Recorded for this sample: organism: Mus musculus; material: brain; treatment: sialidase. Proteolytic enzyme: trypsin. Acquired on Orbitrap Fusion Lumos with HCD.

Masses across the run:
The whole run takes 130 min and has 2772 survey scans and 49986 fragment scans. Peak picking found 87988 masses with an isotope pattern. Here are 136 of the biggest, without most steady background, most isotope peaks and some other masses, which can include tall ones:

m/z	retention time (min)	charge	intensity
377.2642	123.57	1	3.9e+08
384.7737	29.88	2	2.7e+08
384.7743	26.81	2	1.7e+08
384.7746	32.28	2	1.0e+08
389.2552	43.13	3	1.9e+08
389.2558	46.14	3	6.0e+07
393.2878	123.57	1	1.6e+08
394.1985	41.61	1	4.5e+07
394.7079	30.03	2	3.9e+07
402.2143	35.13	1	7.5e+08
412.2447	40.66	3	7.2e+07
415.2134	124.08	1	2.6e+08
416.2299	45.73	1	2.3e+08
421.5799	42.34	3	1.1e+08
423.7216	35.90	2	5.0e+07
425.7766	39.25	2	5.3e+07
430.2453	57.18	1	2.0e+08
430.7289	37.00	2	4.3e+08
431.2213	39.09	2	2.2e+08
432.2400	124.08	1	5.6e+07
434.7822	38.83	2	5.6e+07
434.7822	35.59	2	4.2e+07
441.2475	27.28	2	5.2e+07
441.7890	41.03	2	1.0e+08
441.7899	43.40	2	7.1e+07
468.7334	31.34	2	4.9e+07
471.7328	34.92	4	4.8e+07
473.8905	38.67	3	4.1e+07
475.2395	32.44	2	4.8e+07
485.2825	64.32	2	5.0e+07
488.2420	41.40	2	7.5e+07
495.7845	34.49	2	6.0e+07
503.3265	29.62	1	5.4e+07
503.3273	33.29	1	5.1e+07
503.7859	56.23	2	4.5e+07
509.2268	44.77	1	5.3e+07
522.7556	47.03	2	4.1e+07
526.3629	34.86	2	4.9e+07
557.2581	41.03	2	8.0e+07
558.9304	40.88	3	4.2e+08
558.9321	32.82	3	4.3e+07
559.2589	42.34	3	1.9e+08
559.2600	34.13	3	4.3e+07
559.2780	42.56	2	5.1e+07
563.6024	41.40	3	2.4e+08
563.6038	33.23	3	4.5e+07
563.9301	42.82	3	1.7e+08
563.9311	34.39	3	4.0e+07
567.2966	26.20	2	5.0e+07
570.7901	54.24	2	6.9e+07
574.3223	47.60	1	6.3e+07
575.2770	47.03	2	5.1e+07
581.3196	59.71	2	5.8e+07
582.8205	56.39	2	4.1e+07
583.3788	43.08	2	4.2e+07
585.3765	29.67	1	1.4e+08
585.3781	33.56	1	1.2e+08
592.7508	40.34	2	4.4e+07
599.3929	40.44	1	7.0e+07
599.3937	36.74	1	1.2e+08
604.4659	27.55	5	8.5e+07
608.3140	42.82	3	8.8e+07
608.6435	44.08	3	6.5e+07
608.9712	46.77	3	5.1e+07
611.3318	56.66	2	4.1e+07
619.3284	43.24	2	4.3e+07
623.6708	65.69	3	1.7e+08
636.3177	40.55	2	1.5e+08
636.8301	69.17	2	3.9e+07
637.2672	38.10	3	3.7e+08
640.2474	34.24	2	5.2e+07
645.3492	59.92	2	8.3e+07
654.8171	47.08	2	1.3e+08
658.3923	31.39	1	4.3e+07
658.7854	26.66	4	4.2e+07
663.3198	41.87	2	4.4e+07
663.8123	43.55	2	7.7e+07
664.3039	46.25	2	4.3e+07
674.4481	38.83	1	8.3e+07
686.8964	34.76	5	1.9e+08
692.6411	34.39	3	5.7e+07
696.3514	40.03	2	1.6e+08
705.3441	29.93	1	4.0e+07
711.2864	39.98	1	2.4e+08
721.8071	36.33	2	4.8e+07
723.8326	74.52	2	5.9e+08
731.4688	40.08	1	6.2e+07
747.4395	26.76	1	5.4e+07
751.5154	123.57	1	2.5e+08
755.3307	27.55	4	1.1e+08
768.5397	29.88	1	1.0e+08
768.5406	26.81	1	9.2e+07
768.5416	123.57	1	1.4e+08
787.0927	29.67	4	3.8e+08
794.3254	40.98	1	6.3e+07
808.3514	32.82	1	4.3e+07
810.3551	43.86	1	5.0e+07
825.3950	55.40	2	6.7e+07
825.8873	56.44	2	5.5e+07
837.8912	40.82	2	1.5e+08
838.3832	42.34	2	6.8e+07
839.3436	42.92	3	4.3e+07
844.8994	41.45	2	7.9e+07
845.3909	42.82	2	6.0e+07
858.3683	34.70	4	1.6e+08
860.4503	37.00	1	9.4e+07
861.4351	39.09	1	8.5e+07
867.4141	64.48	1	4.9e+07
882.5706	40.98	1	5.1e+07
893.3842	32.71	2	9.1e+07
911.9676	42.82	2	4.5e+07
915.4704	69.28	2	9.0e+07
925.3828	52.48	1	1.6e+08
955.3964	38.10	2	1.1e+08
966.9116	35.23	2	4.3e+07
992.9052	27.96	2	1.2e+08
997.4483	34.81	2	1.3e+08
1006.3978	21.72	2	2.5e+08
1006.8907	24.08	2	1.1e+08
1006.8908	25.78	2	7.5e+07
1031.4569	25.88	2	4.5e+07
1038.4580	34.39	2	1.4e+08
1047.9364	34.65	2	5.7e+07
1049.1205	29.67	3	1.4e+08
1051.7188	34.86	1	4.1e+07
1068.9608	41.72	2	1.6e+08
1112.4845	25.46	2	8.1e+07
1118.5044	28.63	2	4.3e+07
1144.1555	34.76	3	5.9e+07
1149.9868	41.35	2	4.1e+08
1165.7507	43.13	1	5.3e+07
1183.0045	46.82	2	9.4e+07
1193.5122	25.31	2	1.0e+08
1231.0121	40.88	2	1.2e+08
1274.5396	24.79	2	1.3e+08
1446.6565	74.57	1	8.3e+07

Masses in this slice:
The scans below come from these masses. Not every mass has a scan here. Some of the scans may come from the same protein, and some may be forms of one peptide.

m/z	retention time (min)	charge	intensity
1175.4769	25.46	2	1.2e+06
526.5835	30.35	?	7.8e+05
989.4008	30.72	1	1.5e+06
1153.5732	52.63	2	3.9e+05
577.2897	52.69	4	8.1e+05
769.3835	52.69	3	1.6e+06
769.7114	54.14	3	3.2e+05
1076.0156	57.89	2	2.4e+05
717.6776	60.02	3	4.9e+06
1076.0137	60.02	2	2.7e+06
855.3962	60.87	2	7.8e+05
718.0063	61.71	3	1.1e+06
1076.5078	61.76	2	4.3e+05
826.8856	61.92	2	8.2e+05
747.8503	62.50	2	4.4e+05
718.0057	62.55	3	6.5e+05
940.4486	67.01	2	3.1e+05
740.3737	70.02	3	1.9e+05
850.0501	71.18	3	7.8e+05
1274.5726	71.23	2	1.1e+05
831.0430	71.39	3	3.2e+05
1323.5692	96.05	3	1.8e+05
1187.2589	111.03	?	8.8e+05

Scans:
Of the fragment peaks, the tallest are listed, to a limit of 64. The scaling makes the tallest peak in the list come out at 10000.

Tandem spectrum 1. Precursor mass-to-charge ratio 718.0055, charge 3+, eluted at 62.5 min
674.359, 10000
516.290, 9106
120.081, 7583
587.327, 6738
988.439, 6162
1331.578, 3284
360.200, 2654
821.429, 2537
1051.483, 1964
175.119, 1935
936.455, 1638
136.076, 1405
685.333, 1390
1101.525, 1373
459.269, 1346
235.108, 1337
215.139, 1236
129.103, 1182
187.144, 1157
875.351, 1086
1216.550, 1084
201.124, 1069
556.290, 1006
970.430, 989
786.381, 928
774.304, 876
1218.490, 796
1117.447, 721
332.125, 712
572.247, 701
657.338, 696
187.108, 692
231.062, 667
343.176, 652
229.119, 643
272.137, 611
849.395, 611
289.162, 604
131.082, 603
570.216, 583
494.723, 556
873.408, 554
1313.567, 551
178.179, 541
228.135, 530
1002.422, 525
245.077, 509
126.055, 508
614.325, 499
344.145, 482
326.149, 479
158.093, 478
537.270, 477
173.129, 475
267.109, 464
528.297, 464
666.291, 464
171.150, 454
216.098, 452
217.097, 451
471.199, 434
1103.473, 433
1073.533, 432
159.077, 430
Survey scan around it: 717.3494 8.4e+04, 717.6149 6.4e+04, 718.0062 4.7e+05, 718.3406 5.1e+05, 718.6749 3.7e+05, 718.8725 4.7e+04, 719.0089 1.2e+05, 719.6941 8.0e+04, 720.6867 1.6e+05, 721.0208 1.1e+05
Peak identities:
mz,ion
120.081,immonium F
131.082,internal TG-CO
158.093,y1-NH3
159.077,internal TG
175.119,y1
187.144,a2
201.124,internal N[Deamidated]I-CO
215.139,b2
216.098,internal SAG
217.097,internal FS-H2O
228.135,internal AGV
229.119,internal N[Deamidated]I
231.062,internal N[Deamidated]D
235.108,internal FS
267.109,internal HE
272.137,y2-NH3
289.162,y2
344.145,internal N[Deamidated]IN[Deamidated]
360.200,y3
459.269,y4
471.199,internal GFHE
494.723,b9(2+)
516.290,y5
528.297,a5
556.290,b5
587.327,y6
657.338,y7-NH3
666.291,b12(2+)
674.359,y7
685.333,b6
786.381,b7
821.429,y8
873.408,b8
936.455,y9
970.430,b9-H2O
988.439,b9
1051.483,y10
1073.533,a10
1101.525,b10
1216.550,b11
1313.567,b12-H2O
1331.578,b12
Top hit: LTGFHETSN[Deamidated]IN[Deamidated]DFSAGVANR
ID confidence: 99%

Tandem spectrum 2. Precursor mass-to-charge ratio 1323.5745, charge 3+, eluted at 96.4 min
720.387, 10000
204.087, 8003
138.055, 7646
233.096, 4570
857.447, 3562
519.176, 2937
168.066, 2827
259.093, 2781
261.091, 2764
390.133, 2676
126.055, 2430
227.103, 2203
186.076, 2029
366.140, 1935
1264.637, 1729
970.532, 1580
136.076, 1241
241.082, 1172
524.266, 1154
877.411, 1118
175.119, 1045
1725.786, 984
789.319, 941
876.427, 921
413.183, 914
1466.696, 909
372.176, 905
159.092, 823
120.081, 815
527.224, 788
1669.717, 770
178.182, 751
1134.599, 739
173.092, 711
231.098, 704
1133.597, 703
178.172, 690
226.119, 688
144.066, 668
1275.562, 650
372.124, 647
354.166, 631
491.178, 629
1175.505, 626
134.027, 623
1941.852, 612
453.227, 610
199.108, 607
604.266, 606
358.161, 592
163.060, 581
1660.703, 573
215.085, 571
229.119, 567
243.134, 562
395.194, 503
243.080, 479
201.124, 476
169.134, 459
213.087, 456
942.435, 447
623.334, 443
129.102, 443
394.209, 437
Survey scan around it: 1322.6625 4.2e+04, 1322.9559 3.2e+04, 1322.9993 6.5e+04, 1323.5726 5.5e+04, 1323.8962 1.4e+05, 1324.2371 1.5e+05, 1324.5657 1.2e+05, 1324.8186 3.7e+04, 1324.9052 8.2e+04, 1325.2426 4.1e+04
Peak identities: none made
Top hit: none found

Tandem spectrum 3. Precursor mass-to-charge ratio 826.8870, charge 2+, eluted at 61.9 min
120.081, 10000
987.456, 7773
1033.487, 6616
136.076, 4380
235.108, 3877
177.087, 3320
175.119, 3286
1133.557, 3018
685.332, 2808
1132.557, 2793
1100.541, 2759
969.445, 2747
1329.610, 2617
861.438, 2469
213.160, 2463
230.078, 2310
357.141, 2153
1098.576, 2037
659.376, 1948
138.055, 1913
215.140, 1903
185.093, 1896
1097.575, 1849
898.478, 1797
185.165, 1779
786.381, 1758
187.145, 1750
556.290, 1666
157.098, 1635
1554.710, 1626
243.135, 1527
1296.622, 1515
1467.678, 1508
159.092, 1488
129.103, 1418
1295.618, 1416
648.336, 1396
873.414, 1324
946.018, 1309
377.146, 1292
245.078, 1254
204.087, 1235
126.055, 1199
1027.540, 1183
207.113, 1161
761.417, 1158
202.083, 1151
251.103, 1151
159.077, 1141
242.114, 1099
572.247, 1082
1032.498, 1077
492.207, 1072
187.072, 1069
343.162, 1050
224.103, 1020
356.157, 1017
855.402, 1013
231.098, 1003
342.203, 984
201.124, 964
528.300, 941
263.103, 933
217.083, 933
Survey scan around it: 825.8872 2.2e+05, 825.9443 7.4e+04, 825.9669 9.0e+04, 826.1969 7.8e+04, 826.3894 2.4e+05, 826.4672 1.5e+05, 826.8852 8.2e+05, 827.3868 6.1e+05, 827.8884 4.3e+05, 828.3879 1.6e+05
Against scan 1, the neutral mass is about 499.24 Da lighter. The peaks in common include that scan's b2, b5, b6, b7 and b8.
Peak identities:
mz,ion
120.081,immonium F
159.077,y2-H2O
177.087,y2
187.145,a2
215.140,b2
343.162,internal IND
377.146,internal NDF
556.290,b5
685.332,b6
786.381,b7
855.402,b8-H2O
873.414,b8
969.445,b9-H2O
987.456,b9
1100.541,b10
1329.610,b12
Top hit: LTGFHETSNINDFSA
ID confidence: 99%

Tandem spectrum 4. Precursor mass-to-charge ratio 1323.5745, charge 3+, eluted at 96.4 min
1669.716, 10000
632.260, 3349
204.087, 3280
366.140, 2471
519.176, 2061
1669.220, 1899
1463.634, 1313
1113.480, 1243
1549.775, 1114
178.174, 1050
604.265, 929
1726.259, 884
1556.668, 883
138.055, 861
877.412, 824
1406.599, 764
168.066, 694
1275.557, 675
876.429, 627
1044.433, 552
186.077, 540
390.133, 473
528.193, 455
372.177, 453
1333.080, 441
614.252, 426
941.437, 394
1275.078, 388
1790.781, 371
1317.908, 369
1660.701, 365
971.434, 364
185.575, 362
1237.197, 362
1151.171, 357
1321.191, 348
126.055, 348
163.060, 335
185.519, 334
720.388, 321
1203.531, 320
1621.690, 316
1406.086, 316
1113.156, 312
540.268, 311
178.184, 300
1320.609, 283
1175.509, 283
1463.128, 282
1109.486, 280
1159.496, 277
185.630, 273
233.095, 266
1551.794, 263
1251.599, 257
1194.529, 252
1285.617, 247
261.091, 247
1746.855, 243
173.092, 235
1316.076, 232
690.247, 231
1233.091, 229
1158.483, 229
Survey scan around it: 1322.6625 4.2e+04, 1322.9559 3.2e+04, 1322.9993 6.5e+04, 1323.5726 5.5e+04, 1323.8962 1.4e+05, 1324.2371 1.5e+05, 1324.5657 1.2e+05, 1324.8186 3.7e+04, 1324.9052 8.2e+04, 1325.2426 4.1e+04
Peak identities:
mz,ion
372.177,internal EEL
720.388,y6
971.434,y17(2+)
1109.486,y19(2+)
1194.529,y21-H2O(2+)
1203.531,y21(2+)
1237.197,y32(3+)
1275.557,y23(2+)
1333.080,y24(2+)
1406.599,y25(2+)
1463.634,y26(2+)
1556.668,y27(2+)
1660.701,y29-H2O(2+)
1669.716,y29(2+)
1726.259,y30(2+)
1790.781,y31(2+)
Top hit: C[Carbamidomethyl]VEELPEWNFDGSSTFQ[Deamidated]SEGSN[Deamidated]SDMYLHPVAMFR
ID confidence: 85%

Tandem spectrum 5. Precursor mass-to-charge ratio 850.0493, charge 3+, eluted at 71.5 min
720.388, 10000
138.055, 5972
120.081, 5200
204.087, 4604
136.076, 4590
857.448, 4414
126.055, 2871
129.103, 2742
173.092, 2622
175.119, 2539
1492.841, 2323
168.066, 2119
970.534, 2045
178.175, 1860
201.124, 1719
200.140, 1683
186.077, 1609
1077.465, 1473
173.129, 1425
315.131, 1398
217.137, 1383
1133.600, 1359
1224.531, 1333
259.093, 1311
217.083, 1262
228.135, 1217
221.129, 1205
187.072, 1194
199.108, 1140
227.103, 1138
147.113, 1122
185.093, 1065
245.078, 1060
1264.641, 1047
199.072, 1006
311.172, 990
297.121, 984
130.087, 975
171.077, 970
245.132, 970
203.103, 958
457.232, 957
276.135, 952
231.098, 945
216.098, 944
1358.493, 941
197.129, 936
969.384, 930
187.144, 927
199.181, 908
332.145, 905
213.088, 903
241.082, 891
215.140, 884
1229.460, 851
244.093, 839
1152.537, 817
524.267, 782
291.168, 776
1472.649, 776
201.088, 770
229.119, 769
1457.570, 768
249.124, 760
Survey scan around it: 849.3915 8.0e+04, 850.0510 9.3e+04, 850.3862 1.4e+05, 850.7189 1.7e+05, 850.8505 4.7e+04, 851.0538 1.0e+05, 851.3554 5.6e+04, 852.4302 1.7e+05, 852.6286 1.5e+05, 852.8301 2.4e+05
Peak identities:
mz,ion
120.081,immonium F
136.076,immonium Y
175.119,y1
315.131,b4-H2O
524.267,y4
720.388,y6
857.448,y7
970.534,y8
1133.600,y9
1264.641,y10
Top hit: GSSTFQSEGSNSDMYLHPVAMFR
ID confidence: 90%

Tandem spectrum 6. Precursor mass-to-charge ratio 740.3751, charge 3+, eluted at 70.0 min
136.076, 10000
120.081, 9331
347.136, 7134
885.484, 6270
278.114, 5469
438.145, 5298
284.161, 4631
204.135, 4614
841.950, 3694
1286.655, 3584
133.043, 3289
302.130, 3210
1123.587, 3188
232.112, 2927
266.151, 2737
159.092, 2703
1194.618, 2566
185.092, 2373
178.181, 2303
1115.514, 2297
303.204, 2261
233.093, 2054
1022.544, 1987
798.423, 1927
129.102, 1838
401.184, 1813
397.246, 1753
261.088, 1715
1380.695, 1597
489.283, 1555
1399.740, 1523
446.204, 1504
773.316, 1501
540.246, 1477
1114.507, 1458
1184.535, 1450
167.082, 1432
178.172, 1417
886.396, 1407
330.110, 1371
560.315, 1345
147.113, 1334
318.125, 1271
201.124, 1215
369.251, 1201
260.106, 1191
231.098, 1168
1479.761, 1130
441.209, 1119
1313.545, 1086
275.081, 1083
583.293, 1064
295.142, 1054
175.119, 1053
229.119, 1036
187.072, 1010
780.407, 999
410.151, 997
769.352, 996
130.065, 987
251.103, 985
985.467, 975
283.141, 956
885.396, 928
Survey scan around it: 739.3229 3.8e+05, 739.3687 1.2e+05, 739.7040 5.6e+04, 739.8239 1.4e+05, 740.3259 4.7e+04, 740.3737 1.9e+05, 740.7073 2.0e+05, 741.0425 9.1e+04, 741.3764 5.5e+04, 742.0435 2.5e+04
Peak identities:
mz,ion
129.102,y1-H2O
133.043,immonium C(cam)
136.076,immonium Y
147.113,y1
159.092,immonium W
204.135,y2
260.106,b2-H2O
261.088,b2-NH3
266.151,internal VPS-H2O
278.114,b2
284.161,internal VPS
303.204,y3
397.246,internal PSVI
410.151,a3
438.145,b3
489.283,y4
560.315,y5
841.950,y15(2+)
885.484,y8
1022.544,y9
1123.587,y10
1286.655,y11
1399.740,y12
Top hit: YNC[Carbamidomethyl]VPSVIYTHPEVAWVGK
ID confidence: 99%

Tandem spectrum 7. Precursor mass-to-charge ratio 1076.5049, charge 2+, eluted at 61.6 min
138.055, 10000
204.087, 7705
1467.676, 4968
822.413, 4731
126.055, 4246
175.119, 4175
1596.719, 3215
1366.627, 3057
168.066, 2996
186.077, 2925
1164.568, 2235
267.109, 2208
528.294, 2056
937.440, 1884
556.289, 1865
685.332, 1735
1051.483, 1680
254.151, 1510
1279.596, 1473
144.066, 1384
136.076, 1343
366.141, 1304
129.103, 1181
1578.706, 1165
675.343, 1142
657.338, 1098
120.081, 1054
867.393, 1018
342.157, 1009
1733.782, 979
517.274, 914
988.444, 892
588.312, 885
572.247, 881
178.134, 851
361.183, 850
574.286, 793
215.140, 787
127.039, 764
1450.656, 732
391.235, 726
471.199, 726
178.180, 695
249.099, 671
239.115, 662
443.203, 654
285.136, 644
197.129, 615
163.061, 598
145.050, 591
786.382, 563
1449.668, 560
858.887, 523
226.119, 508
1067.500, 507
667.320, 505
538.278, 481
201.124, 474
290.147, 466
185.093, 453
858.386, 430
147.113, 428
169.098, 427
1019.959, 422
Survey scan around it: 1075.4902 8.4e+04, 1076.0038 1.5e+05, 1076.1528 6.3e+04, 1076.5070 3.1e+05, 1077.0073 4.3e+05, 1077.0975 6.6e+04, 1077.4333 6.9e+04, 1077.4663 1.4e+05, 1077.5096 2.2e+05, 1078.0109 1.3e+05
The same neutral mass as scan 1, in a different charge state. A modification may sit on another residue here, which would move the fragments between the two sites. Shared peaks include scan 1's b2, b5, b6, b7, b9, y1 and y10.
Peak identities:
mz,ion
120.081,immonium F
175.119,y1
197.129,b2-H2O
215.140,b2
239.115,internal HE-CO
249.099,internal HE-H2O
254.151,b3-H2O
267.109,internal HE
285.136,internal FH
290.147,y2
342.157,internal GFH
361.183,y3
443.203,internal TGFH
471.199,internal GFHE
517.274,y5
528.294,a5
538.278,b5-H2O
556.289,b5
588.312,y6
657.338,y7-H2O
667.320,b6-H2O
675.343,y7
685.332,b6
786.382,b7
822.413,y8
858.386,y16-H2O(2+)
858.887,y16-NH3(2+)
867.393,y16(2+)
937.440,y9
988.444,b9
1019.959,y19(2+)
1051.483,y10
1067.500,parent-H2O(2+)
1164.568,y11
1279.596,y12
1366.627,y13
1449.668,y14-H2O
1450.656,y14-NH3
1467.676,y14
1578.706,y15-H2O
1596.719,y15
1733.782,y16
Top hit: LTGFHETSN[Deamidated]INDFSAGVAN[Deamidated]R
ID confidence: 99%

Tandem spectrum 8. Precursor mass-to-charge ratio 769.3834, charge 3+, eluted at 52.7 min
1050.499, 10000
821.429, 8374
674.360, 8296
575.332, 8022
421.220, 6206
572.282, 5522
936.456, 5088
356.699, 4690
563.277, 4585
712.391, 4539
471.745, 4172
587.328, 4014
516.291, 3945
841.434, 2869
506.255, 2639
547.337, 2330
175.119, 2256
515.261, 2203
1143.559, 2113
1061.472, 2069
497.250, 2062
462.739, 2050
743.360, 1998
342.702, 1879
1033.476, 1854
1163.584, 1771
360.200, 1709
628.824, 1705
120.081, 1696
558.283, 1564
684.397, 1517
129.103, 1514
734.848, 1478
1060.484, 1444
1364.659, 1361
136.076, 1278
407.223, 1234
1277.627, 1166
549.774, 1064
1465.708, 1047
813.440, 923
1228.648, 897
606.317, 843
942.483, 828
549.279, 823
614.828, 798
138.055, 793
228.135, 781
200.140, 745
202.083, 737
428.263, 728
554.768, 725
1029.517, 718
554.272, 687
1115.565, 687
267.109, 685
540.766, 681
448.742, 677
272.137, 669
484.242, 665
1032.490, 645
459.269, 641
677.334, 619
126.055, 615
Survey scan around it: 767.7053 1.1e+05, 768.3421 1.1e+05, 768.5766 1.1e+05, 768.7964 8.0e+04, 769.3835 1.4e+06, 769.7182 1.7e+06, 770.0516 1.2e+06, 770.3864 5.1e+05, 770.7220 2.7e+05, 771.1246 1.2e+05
Compared with scan 1, this peptide measures about 154.13 Da heavier. Shared peaks include scan 1's y1, y3, y4, y5, y6, y7, y8 and y9. Moved by the same mass, divided by the ion's charge: scan 1's b12(2+) to 743.360 (b13(2+) here).
Peak identities:
mz,ion
120.081,immonium F
175.119,y1
200.140,internal NI-CO
202.083,internal SN
228.135,internal NI
267.109,internal HE
272.137,y2-NH3
356.699,b6(2+)
360.200,y3
421.220,b7(2+)
428.263,b4
459.269,y4
462.739,b8-H2O(2+)
471.745,b8(2+)
506.255,b9-H2O(2+)
515.261,b9(2+)
516.291,y5
547.337,a5
563.277,b10-H2O(2+)
572.282,b10(2+)
575.332,b5
587.328,y6
628.824,b11(2+)
674.360,y7
677.334,b12-NH3(2+)
684.397,a6
712.391,b6
734.848,b13-NH3(2+)
743.360,b13(2+)
813.440,a7
821.429,y8
841.434,b7
936.456,y9
942.483,b8
1029.517,b9
1032.490,y10-H2O
1033.476,y10-NH3
1050.499,y10
1115.565,a10
1143.559,b10
1163.584,y11
1277.627,y12
1364.659,y13
1465.708,y14
Top hit: RLTGFHETSNINDFSAGVANR
ID confidence: 99%

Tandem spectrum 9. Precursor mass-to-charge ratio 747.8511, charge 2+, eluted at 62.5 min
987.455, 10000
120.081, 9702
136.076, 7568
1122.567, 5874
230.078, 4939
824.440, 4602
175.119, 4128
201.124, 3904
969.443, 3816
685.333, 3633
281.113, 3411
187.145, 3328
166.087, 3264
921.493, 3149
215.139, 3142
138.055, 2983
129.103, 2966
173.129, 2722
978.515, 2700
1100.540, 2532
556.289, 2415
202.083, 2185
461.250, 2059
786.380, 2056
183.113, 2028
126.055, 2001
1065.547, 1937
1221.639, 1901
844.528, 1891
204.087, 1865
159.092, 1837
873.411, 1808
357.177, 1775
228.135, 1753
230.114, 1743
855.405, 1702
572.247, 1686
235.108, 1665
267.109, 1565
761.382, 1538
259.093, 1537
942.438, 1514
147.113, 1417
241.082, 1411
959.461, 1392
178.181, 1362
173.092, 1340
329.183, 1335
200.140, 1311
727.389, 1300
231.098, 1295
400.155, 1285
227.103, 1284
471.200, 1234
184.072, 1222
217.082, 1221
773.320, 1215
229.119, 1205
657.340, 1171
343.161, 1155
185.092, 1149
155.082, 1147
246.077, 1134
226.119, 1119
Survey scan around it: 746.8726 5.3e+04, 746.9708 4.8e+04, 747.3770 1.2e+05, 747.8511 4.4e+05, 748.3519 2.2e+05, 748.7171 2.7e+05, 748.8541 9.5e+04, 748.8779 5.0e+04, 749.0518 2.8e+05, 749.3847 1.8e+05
Compared with scan 3, the neutral mass is about 158.07 Da lighter. The peaks in common include scan 3's b2, b5, b6, b7, b8, b9 and b10.
Peak identities:
mz,ion
120.081,immonium F
166.087,y1
187.145,a2
215.139,b2
281.113,y2
343.161,internal IND
471.200,internal GFHE
556.289,b5
657.340,a6
685.333,b6
786.380,b7
855.405,b8-H2O
873.411,b8
959.461,a9
969.443,b9-H2O
987.455,b9
1100.540,b10
Top hit: LTGFHETSNINDF
ID confidence: 99%

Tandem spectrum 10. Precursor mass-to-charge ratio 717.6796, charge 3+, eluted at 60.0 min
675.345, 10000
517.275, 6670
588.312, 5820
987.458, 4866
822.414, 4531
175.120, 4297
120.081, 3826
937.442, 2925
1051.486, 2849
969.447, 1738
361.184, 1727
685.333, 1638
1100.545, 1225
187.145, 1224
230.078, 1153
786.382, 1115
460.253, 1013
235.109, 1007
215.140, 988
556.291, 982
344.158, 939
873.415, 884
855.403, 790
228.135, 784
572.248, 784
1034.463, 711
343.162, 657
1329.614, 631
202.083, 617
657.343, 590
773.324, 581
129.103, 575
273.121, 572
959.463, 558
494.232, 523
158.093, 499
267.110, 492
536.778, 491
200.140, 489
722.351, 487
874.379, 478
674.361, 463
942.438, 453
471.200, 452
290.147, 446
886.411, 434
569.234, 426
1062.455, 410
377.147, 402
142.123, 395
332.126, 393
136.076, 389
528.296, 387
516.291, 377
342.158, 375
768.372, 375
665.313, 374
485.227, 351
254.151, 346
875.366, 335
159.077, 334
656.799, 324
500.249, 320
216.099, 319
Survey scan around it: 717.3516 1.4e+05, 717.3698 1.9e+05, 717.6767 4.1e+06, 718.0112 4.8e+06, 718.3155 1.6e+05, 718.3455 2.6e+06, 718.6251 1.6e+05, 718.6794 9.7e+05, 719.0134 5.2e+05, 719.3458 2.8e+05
Compared with scan 1, the neutral mass is about 0.98 Da lighter. The peaks in common include that scan's b2, b5, b6, b7, b8, y1 and y10. Shifted by that mass, divided by the ion's charge: scan 1's b9 to 987.458, b9(2+) to 494.232, b10 to 1100.545.
Peak identities:
mz,ion
120.081,immonium F
158.093,y1-NH3
159.077,internal TG
175.120,y1
187.145,a2
200.140,internal NI-CO
202.083,internal SN
215.140,b2
216.099,internal SAG
228.135,internal NI
230.078,internal ND
235.109,internal FS
254.151,b3-H2O
267.110,internal HE
273.121,y2-NH3
290.147,y2
342.158,internal GFH
343.162,internal IND
344.158,y3-NH3
361.184,y3
377.147,internal NDF
460.253,y4
471.200,internal GFHE
485.227,b9-H2O(2+)
494.232,b9(2+)
500.249,y5-NH3
517.275,y5
528.296,a5
556.291,b5
588.312,y6
656.799,b12-NH3(2+)
657.343,a6
665.313,b12(2+)
675.345,y7
685.333,b6
768.372,b7-H2O
786.382,b7
822.414,y8
855.403,b8-H2O
873.415,b8
937.442,y9
959.463,a9
969.447,b9-H2O
987.458,b9
1034.463,y10-NH3
1051.486,y10
1100.545,b10
1329.614,b12
Top hit: LTGFHETSNINDFSAGVAN[Deamidated]R
ID confidence: 99%

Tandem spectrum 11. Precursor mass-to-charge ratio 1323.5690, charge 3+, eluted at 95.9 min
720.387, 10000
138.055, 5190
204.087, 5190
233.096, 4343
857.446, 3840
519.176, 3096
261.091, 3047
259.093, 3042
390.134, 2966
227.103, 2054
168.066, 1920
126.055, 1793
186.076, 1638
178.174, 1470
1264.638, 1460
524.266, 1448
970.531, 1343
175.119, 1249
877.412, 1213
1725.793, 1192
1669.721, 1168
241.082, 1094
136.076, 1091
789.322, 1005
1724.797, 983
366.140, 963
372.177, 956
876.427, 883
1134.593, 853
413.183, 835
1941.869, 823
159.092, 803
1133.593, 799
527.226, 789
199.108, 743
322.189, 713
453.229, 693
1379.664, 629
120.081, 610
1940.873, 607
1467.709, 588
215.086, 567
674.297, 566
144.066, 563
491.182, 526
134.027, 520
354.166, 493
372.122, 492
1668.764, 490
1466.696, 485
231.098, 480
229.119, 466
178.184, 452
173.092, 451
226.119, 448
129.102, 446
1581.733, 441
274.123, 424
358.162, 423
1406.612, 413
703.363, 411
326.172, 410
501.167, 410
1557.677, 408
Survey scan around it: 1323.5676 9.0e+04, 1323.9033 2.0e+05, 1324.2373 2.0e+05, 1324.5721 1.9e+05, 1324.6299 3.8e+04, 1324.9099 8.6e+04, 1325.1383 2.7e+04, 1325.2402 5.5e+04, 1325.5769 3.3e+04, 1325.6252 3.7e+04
Peak identities: none made
Top hit: none found

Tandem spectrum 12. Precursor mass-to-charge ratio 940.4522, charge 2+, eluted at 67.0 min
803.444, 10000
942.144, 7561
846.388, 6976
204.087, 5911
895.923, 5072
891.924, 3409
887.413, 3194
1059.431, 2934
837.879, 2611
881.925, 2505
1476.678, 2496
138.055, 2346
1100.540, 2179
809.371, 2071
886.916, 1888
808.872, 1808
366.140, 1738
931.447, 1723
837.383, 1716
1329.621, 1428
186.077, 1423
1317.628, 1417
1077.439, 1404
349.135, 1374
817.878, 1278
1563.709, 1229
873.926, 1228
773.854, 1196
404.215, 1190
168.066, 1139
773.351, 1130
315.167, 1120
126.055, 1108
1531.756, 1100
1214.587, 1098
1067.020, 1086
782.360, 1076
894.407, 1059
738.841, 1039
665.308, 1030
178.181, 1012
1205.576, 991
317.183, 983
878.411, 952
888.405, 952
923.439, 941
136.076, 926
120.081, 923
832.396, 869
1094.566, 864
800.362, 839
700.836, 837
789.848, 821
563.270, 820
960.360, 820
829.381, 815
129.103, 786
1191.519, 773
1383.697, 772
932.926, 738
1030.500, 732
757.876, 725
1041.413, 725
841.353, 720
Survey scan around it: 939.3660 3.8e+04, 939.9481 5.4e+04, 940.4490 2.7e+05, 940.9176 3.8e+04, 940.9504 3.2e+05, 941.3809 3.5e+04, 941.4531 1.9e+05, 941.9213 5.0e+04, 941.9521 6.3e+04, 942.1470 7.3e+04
Against scan 3, the neutral mass is about 227.13 Da heavier. Recurring here: that scan's b10 and b12. Moved by the same mass: that scan's b9 to 1214.587 (b11 here), y2 to 404.215 (y5 here).
Peak identities:
mz,ion
120.081,immonium F
315.167,internal SNI
317.183,y4
404.215,y5
665.308,b12(2+)
738.841,b13(2+)
773.351,b14-H2O(2+)
773.854,b14-H2O(2+) iso1
782.360,b14(2+)
808.872,b15-H2O(2+)
809.371,b15-NH3(2+)
817.878,b15(2+)
837.383,b16-H2O(2+)
837.879,b16-NH3(2+)
846.388,b16(2+)
886.916,b17-H2O(2+)
887.413,b17-NH3(2+)
895.923,b17(2+)
931.447,parent-H2O(2+)
1100.540,b10
1214.587,b11
1329.621,b12
1476.678,b13
1563.709,b14
Top hit: LTGFHETSNINDFSAGVA
ID confidence: 90%

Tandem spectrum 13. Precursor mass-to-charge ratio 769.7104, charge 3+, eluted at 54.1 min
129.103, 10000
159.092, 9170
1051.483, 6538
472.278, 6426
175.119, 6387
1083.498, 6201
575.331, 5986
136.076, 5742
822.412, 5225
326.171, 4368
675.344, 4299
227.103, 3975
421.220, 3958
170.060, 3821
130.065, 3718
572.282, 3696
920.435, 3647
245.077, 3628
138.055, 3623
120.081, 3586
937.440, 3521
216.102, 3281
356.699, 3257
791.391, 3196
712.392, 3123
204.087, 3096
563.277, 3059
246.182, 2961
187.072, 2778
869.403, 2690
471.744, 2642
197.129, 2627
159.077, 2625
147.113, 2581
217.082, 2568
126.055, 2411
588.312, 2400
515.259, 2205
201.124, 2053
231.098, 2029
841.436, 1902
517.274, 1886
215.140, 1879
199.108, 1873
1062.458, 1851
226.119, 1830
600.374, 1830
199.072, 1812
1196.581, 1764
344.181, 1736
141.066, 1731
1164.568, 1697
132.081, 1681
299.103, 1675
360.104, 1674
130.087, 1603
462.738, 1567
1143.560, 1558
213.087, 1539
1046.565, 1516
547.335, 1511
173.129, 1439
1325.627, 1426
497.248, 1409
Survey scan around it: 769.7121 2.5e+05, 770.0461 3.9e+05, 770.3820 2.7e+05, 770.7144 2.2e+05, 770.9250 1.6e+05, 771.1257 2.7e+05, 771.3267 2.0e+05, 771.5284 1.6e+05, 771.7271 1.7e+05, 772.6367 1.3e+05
Against scan 8, the neutral mass is about 0.98 Da heavier. The peaks in common include that scan's b6(2+), b7, b7(2+), b8(2+), b9(2+), b10, b10(2+) and y1. Shifted by that mass: scan 8's y5 to 517.274, y6 to 588.312, y7 to 675.344, y8 to 822.412, y9 to 937.440.
Peak identities:
mz,ion
120.081,immonium F
175.119,y1
356.699,b6(2+)
421.220,b7(2+)
462.738,b8-H2O(2+)
471.744,b8(2+)
515.259,b9(2+)
517.274,y5
547.335,a5
563.277,b10-H2O(2+)
572.282,b10(2+)
575.331,b5
588.312,y6
675.344,y7
712.392,b6
822.412,y8
841.436,b7
937.440,y9
1051.483,y10
1143.560,b10
1164.568,y11
Top hit: RLTGFHETSNINDFSAGVAN[Deamidated]R
ID confidence: 95%

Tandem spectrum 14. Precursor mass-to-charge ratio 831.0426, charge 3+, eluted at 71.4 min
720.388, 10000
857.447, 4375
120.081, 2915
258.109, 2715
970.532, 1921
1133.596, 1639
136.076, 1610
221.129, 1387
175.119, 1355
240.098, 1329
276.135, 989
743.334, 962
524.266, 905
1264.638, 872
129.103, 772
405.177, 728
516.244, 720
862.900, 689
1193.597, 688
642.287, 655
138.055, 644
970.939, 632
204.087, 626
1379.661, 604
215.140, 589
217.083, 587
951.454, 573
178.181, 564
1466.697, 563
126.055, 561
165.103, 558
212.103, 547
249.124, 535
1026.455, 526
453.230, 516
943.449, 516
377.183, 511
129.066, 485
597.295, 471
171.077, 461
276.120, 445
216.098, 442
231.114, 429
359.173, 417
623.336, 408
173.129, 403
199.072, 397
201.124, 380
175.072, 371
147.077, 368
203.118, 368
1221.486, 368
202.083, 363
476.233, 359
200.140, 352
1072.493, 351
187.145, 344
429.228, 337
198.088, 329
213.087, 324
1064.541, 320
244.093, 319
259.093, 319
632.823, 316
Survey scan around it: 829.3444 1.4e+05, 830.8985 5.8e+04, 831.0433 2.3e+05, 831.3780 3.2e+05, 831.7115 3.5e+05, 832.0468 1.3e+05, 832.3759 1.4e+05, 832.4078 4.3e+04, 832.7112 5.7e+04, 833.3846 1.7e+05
Against scan 5, this peptide measures about 57.02 Da lighter. The peaks in common include that scan's y1, y4, y6, y7, y8, y9 and y10.
Peak identities:
mz,ion
120.081,immonium F
136.076,immonium Y
147.077,a2
175.072,b2
175.119,y1
198.088,internal QS-H2O
199.072,internal SE-H2O
202.083,internal SN
216.098,internal QS
217.083,internal SE
221.129,internal TF-CO
231.114,internal TF-H2O
249.124,internal TF
258.109,b3-H2O
276.120,b3
276.135,internal FQ
359.173,internal TFQ-H2O
377.183,internal TFQ
405.177,b4-H2O
429.228,y7(2+)
453.230,y3
524.266,y4
623.336,y5
632.823,y10(2+)
720.388,y6
857.447,y7
862.900,y15(2+)
970.532,y8
970.939,y17(2+)
1026.455,y18-NH3(2+)
1133.596,y9
1264.638,y10
1379.661,y11
1466.697,y12
Top hit: SSTFQSEGSNSDMYLHPVAMFR
ID confidence: 99%

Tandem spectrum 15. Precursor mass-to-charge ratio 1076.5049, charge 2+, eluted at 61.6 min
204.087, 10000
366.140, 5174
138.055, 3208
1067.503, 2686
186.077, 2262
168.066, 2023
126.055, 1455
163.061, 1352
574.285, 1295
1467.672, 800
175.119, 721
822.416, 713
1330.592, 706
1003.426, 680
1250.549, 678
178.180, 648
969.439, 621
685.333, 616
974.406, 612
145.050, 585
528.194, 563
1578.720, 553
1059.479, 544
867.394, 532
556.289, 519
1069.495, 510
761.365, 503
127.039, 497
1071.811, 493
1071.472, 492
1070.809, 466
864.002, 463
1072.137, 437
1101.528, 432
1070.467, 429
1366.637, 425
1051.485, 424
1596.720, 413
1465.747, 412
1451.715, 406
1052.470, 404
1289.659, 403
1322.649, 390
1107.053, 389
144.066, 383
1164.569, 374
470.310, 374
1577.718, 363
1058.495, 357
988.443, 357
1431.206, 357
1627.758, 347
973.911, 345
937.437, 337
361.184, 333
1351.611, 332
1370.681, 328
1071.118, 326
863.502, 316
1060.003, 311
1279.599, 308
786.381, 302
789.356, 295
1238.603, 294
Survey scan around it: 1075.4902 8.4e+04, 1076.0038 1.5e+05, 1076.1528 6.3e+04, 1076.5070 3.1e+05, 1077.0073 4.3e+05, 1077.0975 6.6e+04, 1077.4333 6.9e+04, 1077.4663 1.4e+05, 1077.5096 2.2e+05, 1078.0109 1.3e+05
The same precursor as scan 7 and at about the same time. Recurring here: that scan's y9, y10, y11, y12, y13, y14, y15 and y16(2+).
Peak identities:
mz,ion
175.119,y1
361.184,y3
556.289,b5
685.333,b6
786.381,b7
822.416,y8
867.394,y16(2+)
937.437,y9
969.439,y18(2+)
988.443,b9
1051.485,y10
1067.503,parent-H2O(2+)
1101.528,b10
1164.569,y11
1279.599,y12
1330.592,b12
1366.637,y13
1467.672,y14
1578.720,y15-H2O
1596.720,y15
Top hit: LTGFHETSN[Deamidated]INDFSAGVAN[Deamidated]R
ID confidence: 98%

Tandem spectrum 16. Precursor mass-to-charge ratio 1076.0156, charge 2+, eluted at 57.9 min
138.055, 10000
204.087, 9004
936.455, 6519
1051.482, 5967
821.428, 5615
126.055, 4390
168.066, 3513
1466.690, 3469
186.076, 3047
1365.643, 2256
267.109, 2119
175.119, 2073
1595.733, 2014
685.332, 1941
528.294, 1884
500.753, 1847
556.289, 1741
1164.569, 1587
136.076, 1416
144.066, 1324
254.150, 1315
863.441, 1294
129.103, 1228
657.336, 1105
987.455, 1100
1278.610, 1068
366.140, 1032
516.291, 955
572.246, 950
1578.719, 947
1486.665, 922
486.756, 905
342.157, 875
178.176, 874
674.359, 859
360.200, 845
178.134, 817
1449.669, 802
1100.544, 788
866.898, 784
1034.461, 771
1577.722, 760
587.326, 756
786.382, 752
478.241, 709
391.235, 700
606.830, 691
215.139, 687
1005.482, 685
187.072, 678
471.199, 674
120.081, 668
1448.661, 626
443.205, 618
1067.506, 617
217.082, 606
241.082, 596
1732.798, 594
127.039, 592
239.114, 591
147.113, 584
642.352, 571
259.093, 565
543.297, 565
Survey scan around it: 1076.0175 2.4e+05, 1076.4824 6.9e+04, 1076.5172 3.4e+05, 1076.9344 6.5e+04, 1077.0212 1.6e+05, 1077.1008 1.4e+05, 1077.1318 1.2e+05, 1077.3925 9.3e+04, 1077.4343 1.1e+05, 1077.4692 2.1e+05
Same neutral mass as scan 10, at another charge, but 2 min earlier. A modification may sit on another residue here, which would move the fragments between the two sites. The peaks in common include that scan's b2, b5, b6, b7, b9, b10, y1 and y10.
Peak identities:
mz,ion
120.081,immonium F
175.119,y1
215.139,b2
239.114,internal HE-CO
254.150,b3-H2O
267.109,internal HE
342.157,internal GFH
360.200,y3
443.205,internal TGFH
471.199,internal GFHE
516.291,y5
528.294,a5
556.289,b5
587.326,y6
657.336,y7-NH3
674.359,y7
685.332,b6
786.382,b7
821.428,y8
866.898,y16(2+)
936.455,y9
987.455,b9
1034.461,y10-NH3
1051.482,y10
1067.506,parent-NH3(2+)
1100.544,b10
1164.569,y11
1278.610,y12
1365.643,y13
1449.669,y14-NH3
1466.690,y14
1577.722,y15-H2O
1578.719,y15-NH3
1595.733,y15
1732.798,y16
Top hit: LTGFHETSNIN[Deamidated]DFSAGVANR
ID confidence: 99%

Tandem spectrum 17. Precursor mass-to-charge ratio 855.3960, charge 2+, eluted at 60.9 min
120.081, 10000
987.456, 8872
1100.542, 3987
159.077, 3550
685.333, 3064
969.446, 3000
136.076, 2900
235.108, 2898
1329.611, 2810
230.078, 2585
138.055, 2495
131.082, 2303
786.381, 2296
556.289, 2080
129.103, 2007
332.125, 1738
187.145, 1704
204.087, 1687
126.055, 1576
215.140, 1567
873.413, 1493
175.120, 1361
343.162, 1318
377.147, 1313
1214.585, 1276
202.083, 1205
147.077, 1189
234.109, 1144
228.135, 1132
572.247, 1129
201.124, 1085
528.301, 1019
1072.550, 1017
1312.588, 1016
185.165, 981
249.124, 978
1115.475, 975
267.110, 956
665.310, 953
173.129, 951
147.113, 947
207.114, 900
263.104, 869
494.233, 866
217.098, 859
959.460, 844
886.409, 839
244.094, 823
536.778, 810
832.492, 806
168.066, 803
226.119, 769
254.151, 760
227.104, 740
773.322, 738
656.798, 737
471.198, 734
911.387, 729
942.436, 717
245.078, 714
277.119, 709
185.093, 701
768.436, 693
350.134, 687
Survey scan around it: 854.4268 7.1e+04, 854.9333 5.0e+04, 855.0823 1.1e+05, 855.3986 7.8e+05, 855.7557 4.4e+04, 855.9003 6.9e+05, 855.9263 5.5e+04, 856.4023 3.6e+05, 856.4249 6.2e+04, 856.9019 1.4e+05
Against scan 3, the neutral mass is about 57.02 Da heavier. Shared peaks include that scan's b2, b5, b6, b7, b8, b9, b10 and b12. Moved by the same mass: scan 3's y2 to 234.109 (y3 here).
Peak identities:
mz,ion
120.081,immonium F
131.082,internal TG-CO
147.077,y2
159.077,internal TG
187.145,a2
202.083,internal SN
207.114,internal FS-CO
215.140,b2
217.098,internal FS-H2O
228.135,internal NI
230.078,internal ND
234.109,y3
235.108,internal FS
254.151,b3-H2O
263.104,internal DF
267.110,internal HE
332.125,internal DFS-H2O
343.162,internal IND
350.134,internal DFS
377.147,internal NDF
471.198,internal GFHE
494.233,b9(2+)
556.289,b5
656.798,b12-NH3(2+)
665.310,b12(2+)
685.333,b6
786.381,b7
873.413,b8
959.460,a9
969.446,b9-H2O
987.456,b9
1072.550,a10
1100.542,b10
1214.585,b11
1312.588,b12-NH3
1329.611,b12
Top hit: LTGFHETSNINDFSAG
ID confidence: 99%

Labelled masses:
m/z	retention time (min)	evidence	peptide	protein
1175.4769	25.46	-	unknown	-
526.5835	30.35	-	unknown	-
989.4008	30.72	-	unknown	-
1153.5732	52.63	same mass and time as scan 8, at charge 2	RLTGFHETSNINDFSAGVANR	Glul
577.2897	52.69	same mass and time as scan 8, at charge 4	RLTGFHETSNINDFSAGVANR	Glul
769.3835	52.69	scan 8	RLTGFHETSNINDFSAGVANR	Glul
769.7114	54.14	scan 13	RLTGFHETSNINDFSAGVAN[Deamidated]R	Glul
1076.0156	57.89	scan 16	LTGFHETSNIN[Deamidated]DFSAGVANR	Glul
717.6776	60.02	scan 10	LTGFHETSNINDFSAGVAN[Deamidated]R	Glul
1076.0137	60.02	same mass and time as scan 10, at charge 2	LTGFHETSNINDFSAGVAN[Deamidated]R	Glul
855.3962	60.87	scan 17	LTGFHETSNINDFSAG	Glul
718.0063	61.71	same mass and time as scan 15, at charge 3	LTGFHETSN[Deamidated]INDFSAGVAN[Deamidated]R	Glul
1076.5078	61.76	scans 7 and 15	LTGFHETSN[Deamidated]INDFSAGVAN[Deamidated]R	Glul
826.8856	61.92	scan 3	LTGFHETSNINDFSA	Glul
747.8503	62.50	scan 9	LTGFHETSNINDF	Glul
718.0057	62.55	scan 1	LTGFHETSN[Deamidated]IN[Deamidated]DFSAGVANR	Glul
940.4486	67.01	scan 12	LTGFHETSNINDFSAGVA	Glul
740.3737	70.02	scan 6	YNC[Carbamidomethyl]VPSVIYTHPEVAWVGK	Dld
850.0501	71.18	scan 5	GSSTFQSEGSNSDMYLHPVAMFR	Glul
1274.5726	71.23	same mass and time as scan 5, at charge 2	GSSTFQSEGSNSDMYLHPVAMFR	Glul
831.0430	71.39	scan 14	SSTFQSEGSNSDMYLHPVAMFR	Glul
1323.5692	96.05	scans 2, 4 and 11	C[Carbamidomethyl]VEELPEWNFDGSSTFQ[Deamidated]SEGSN[Deamidated]SDMYLHPVAMFR	Glul
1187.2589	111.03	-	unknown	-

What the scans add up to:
- Scans 1, 3, 4, 5, 7, 8, 9, 10, 12, 13, 14, 15, 16 and 17: 9 peptides of Glutamine synthetase (Glul, P15105). These scans cover residues 53-86 and 299-319 of its 373 residues.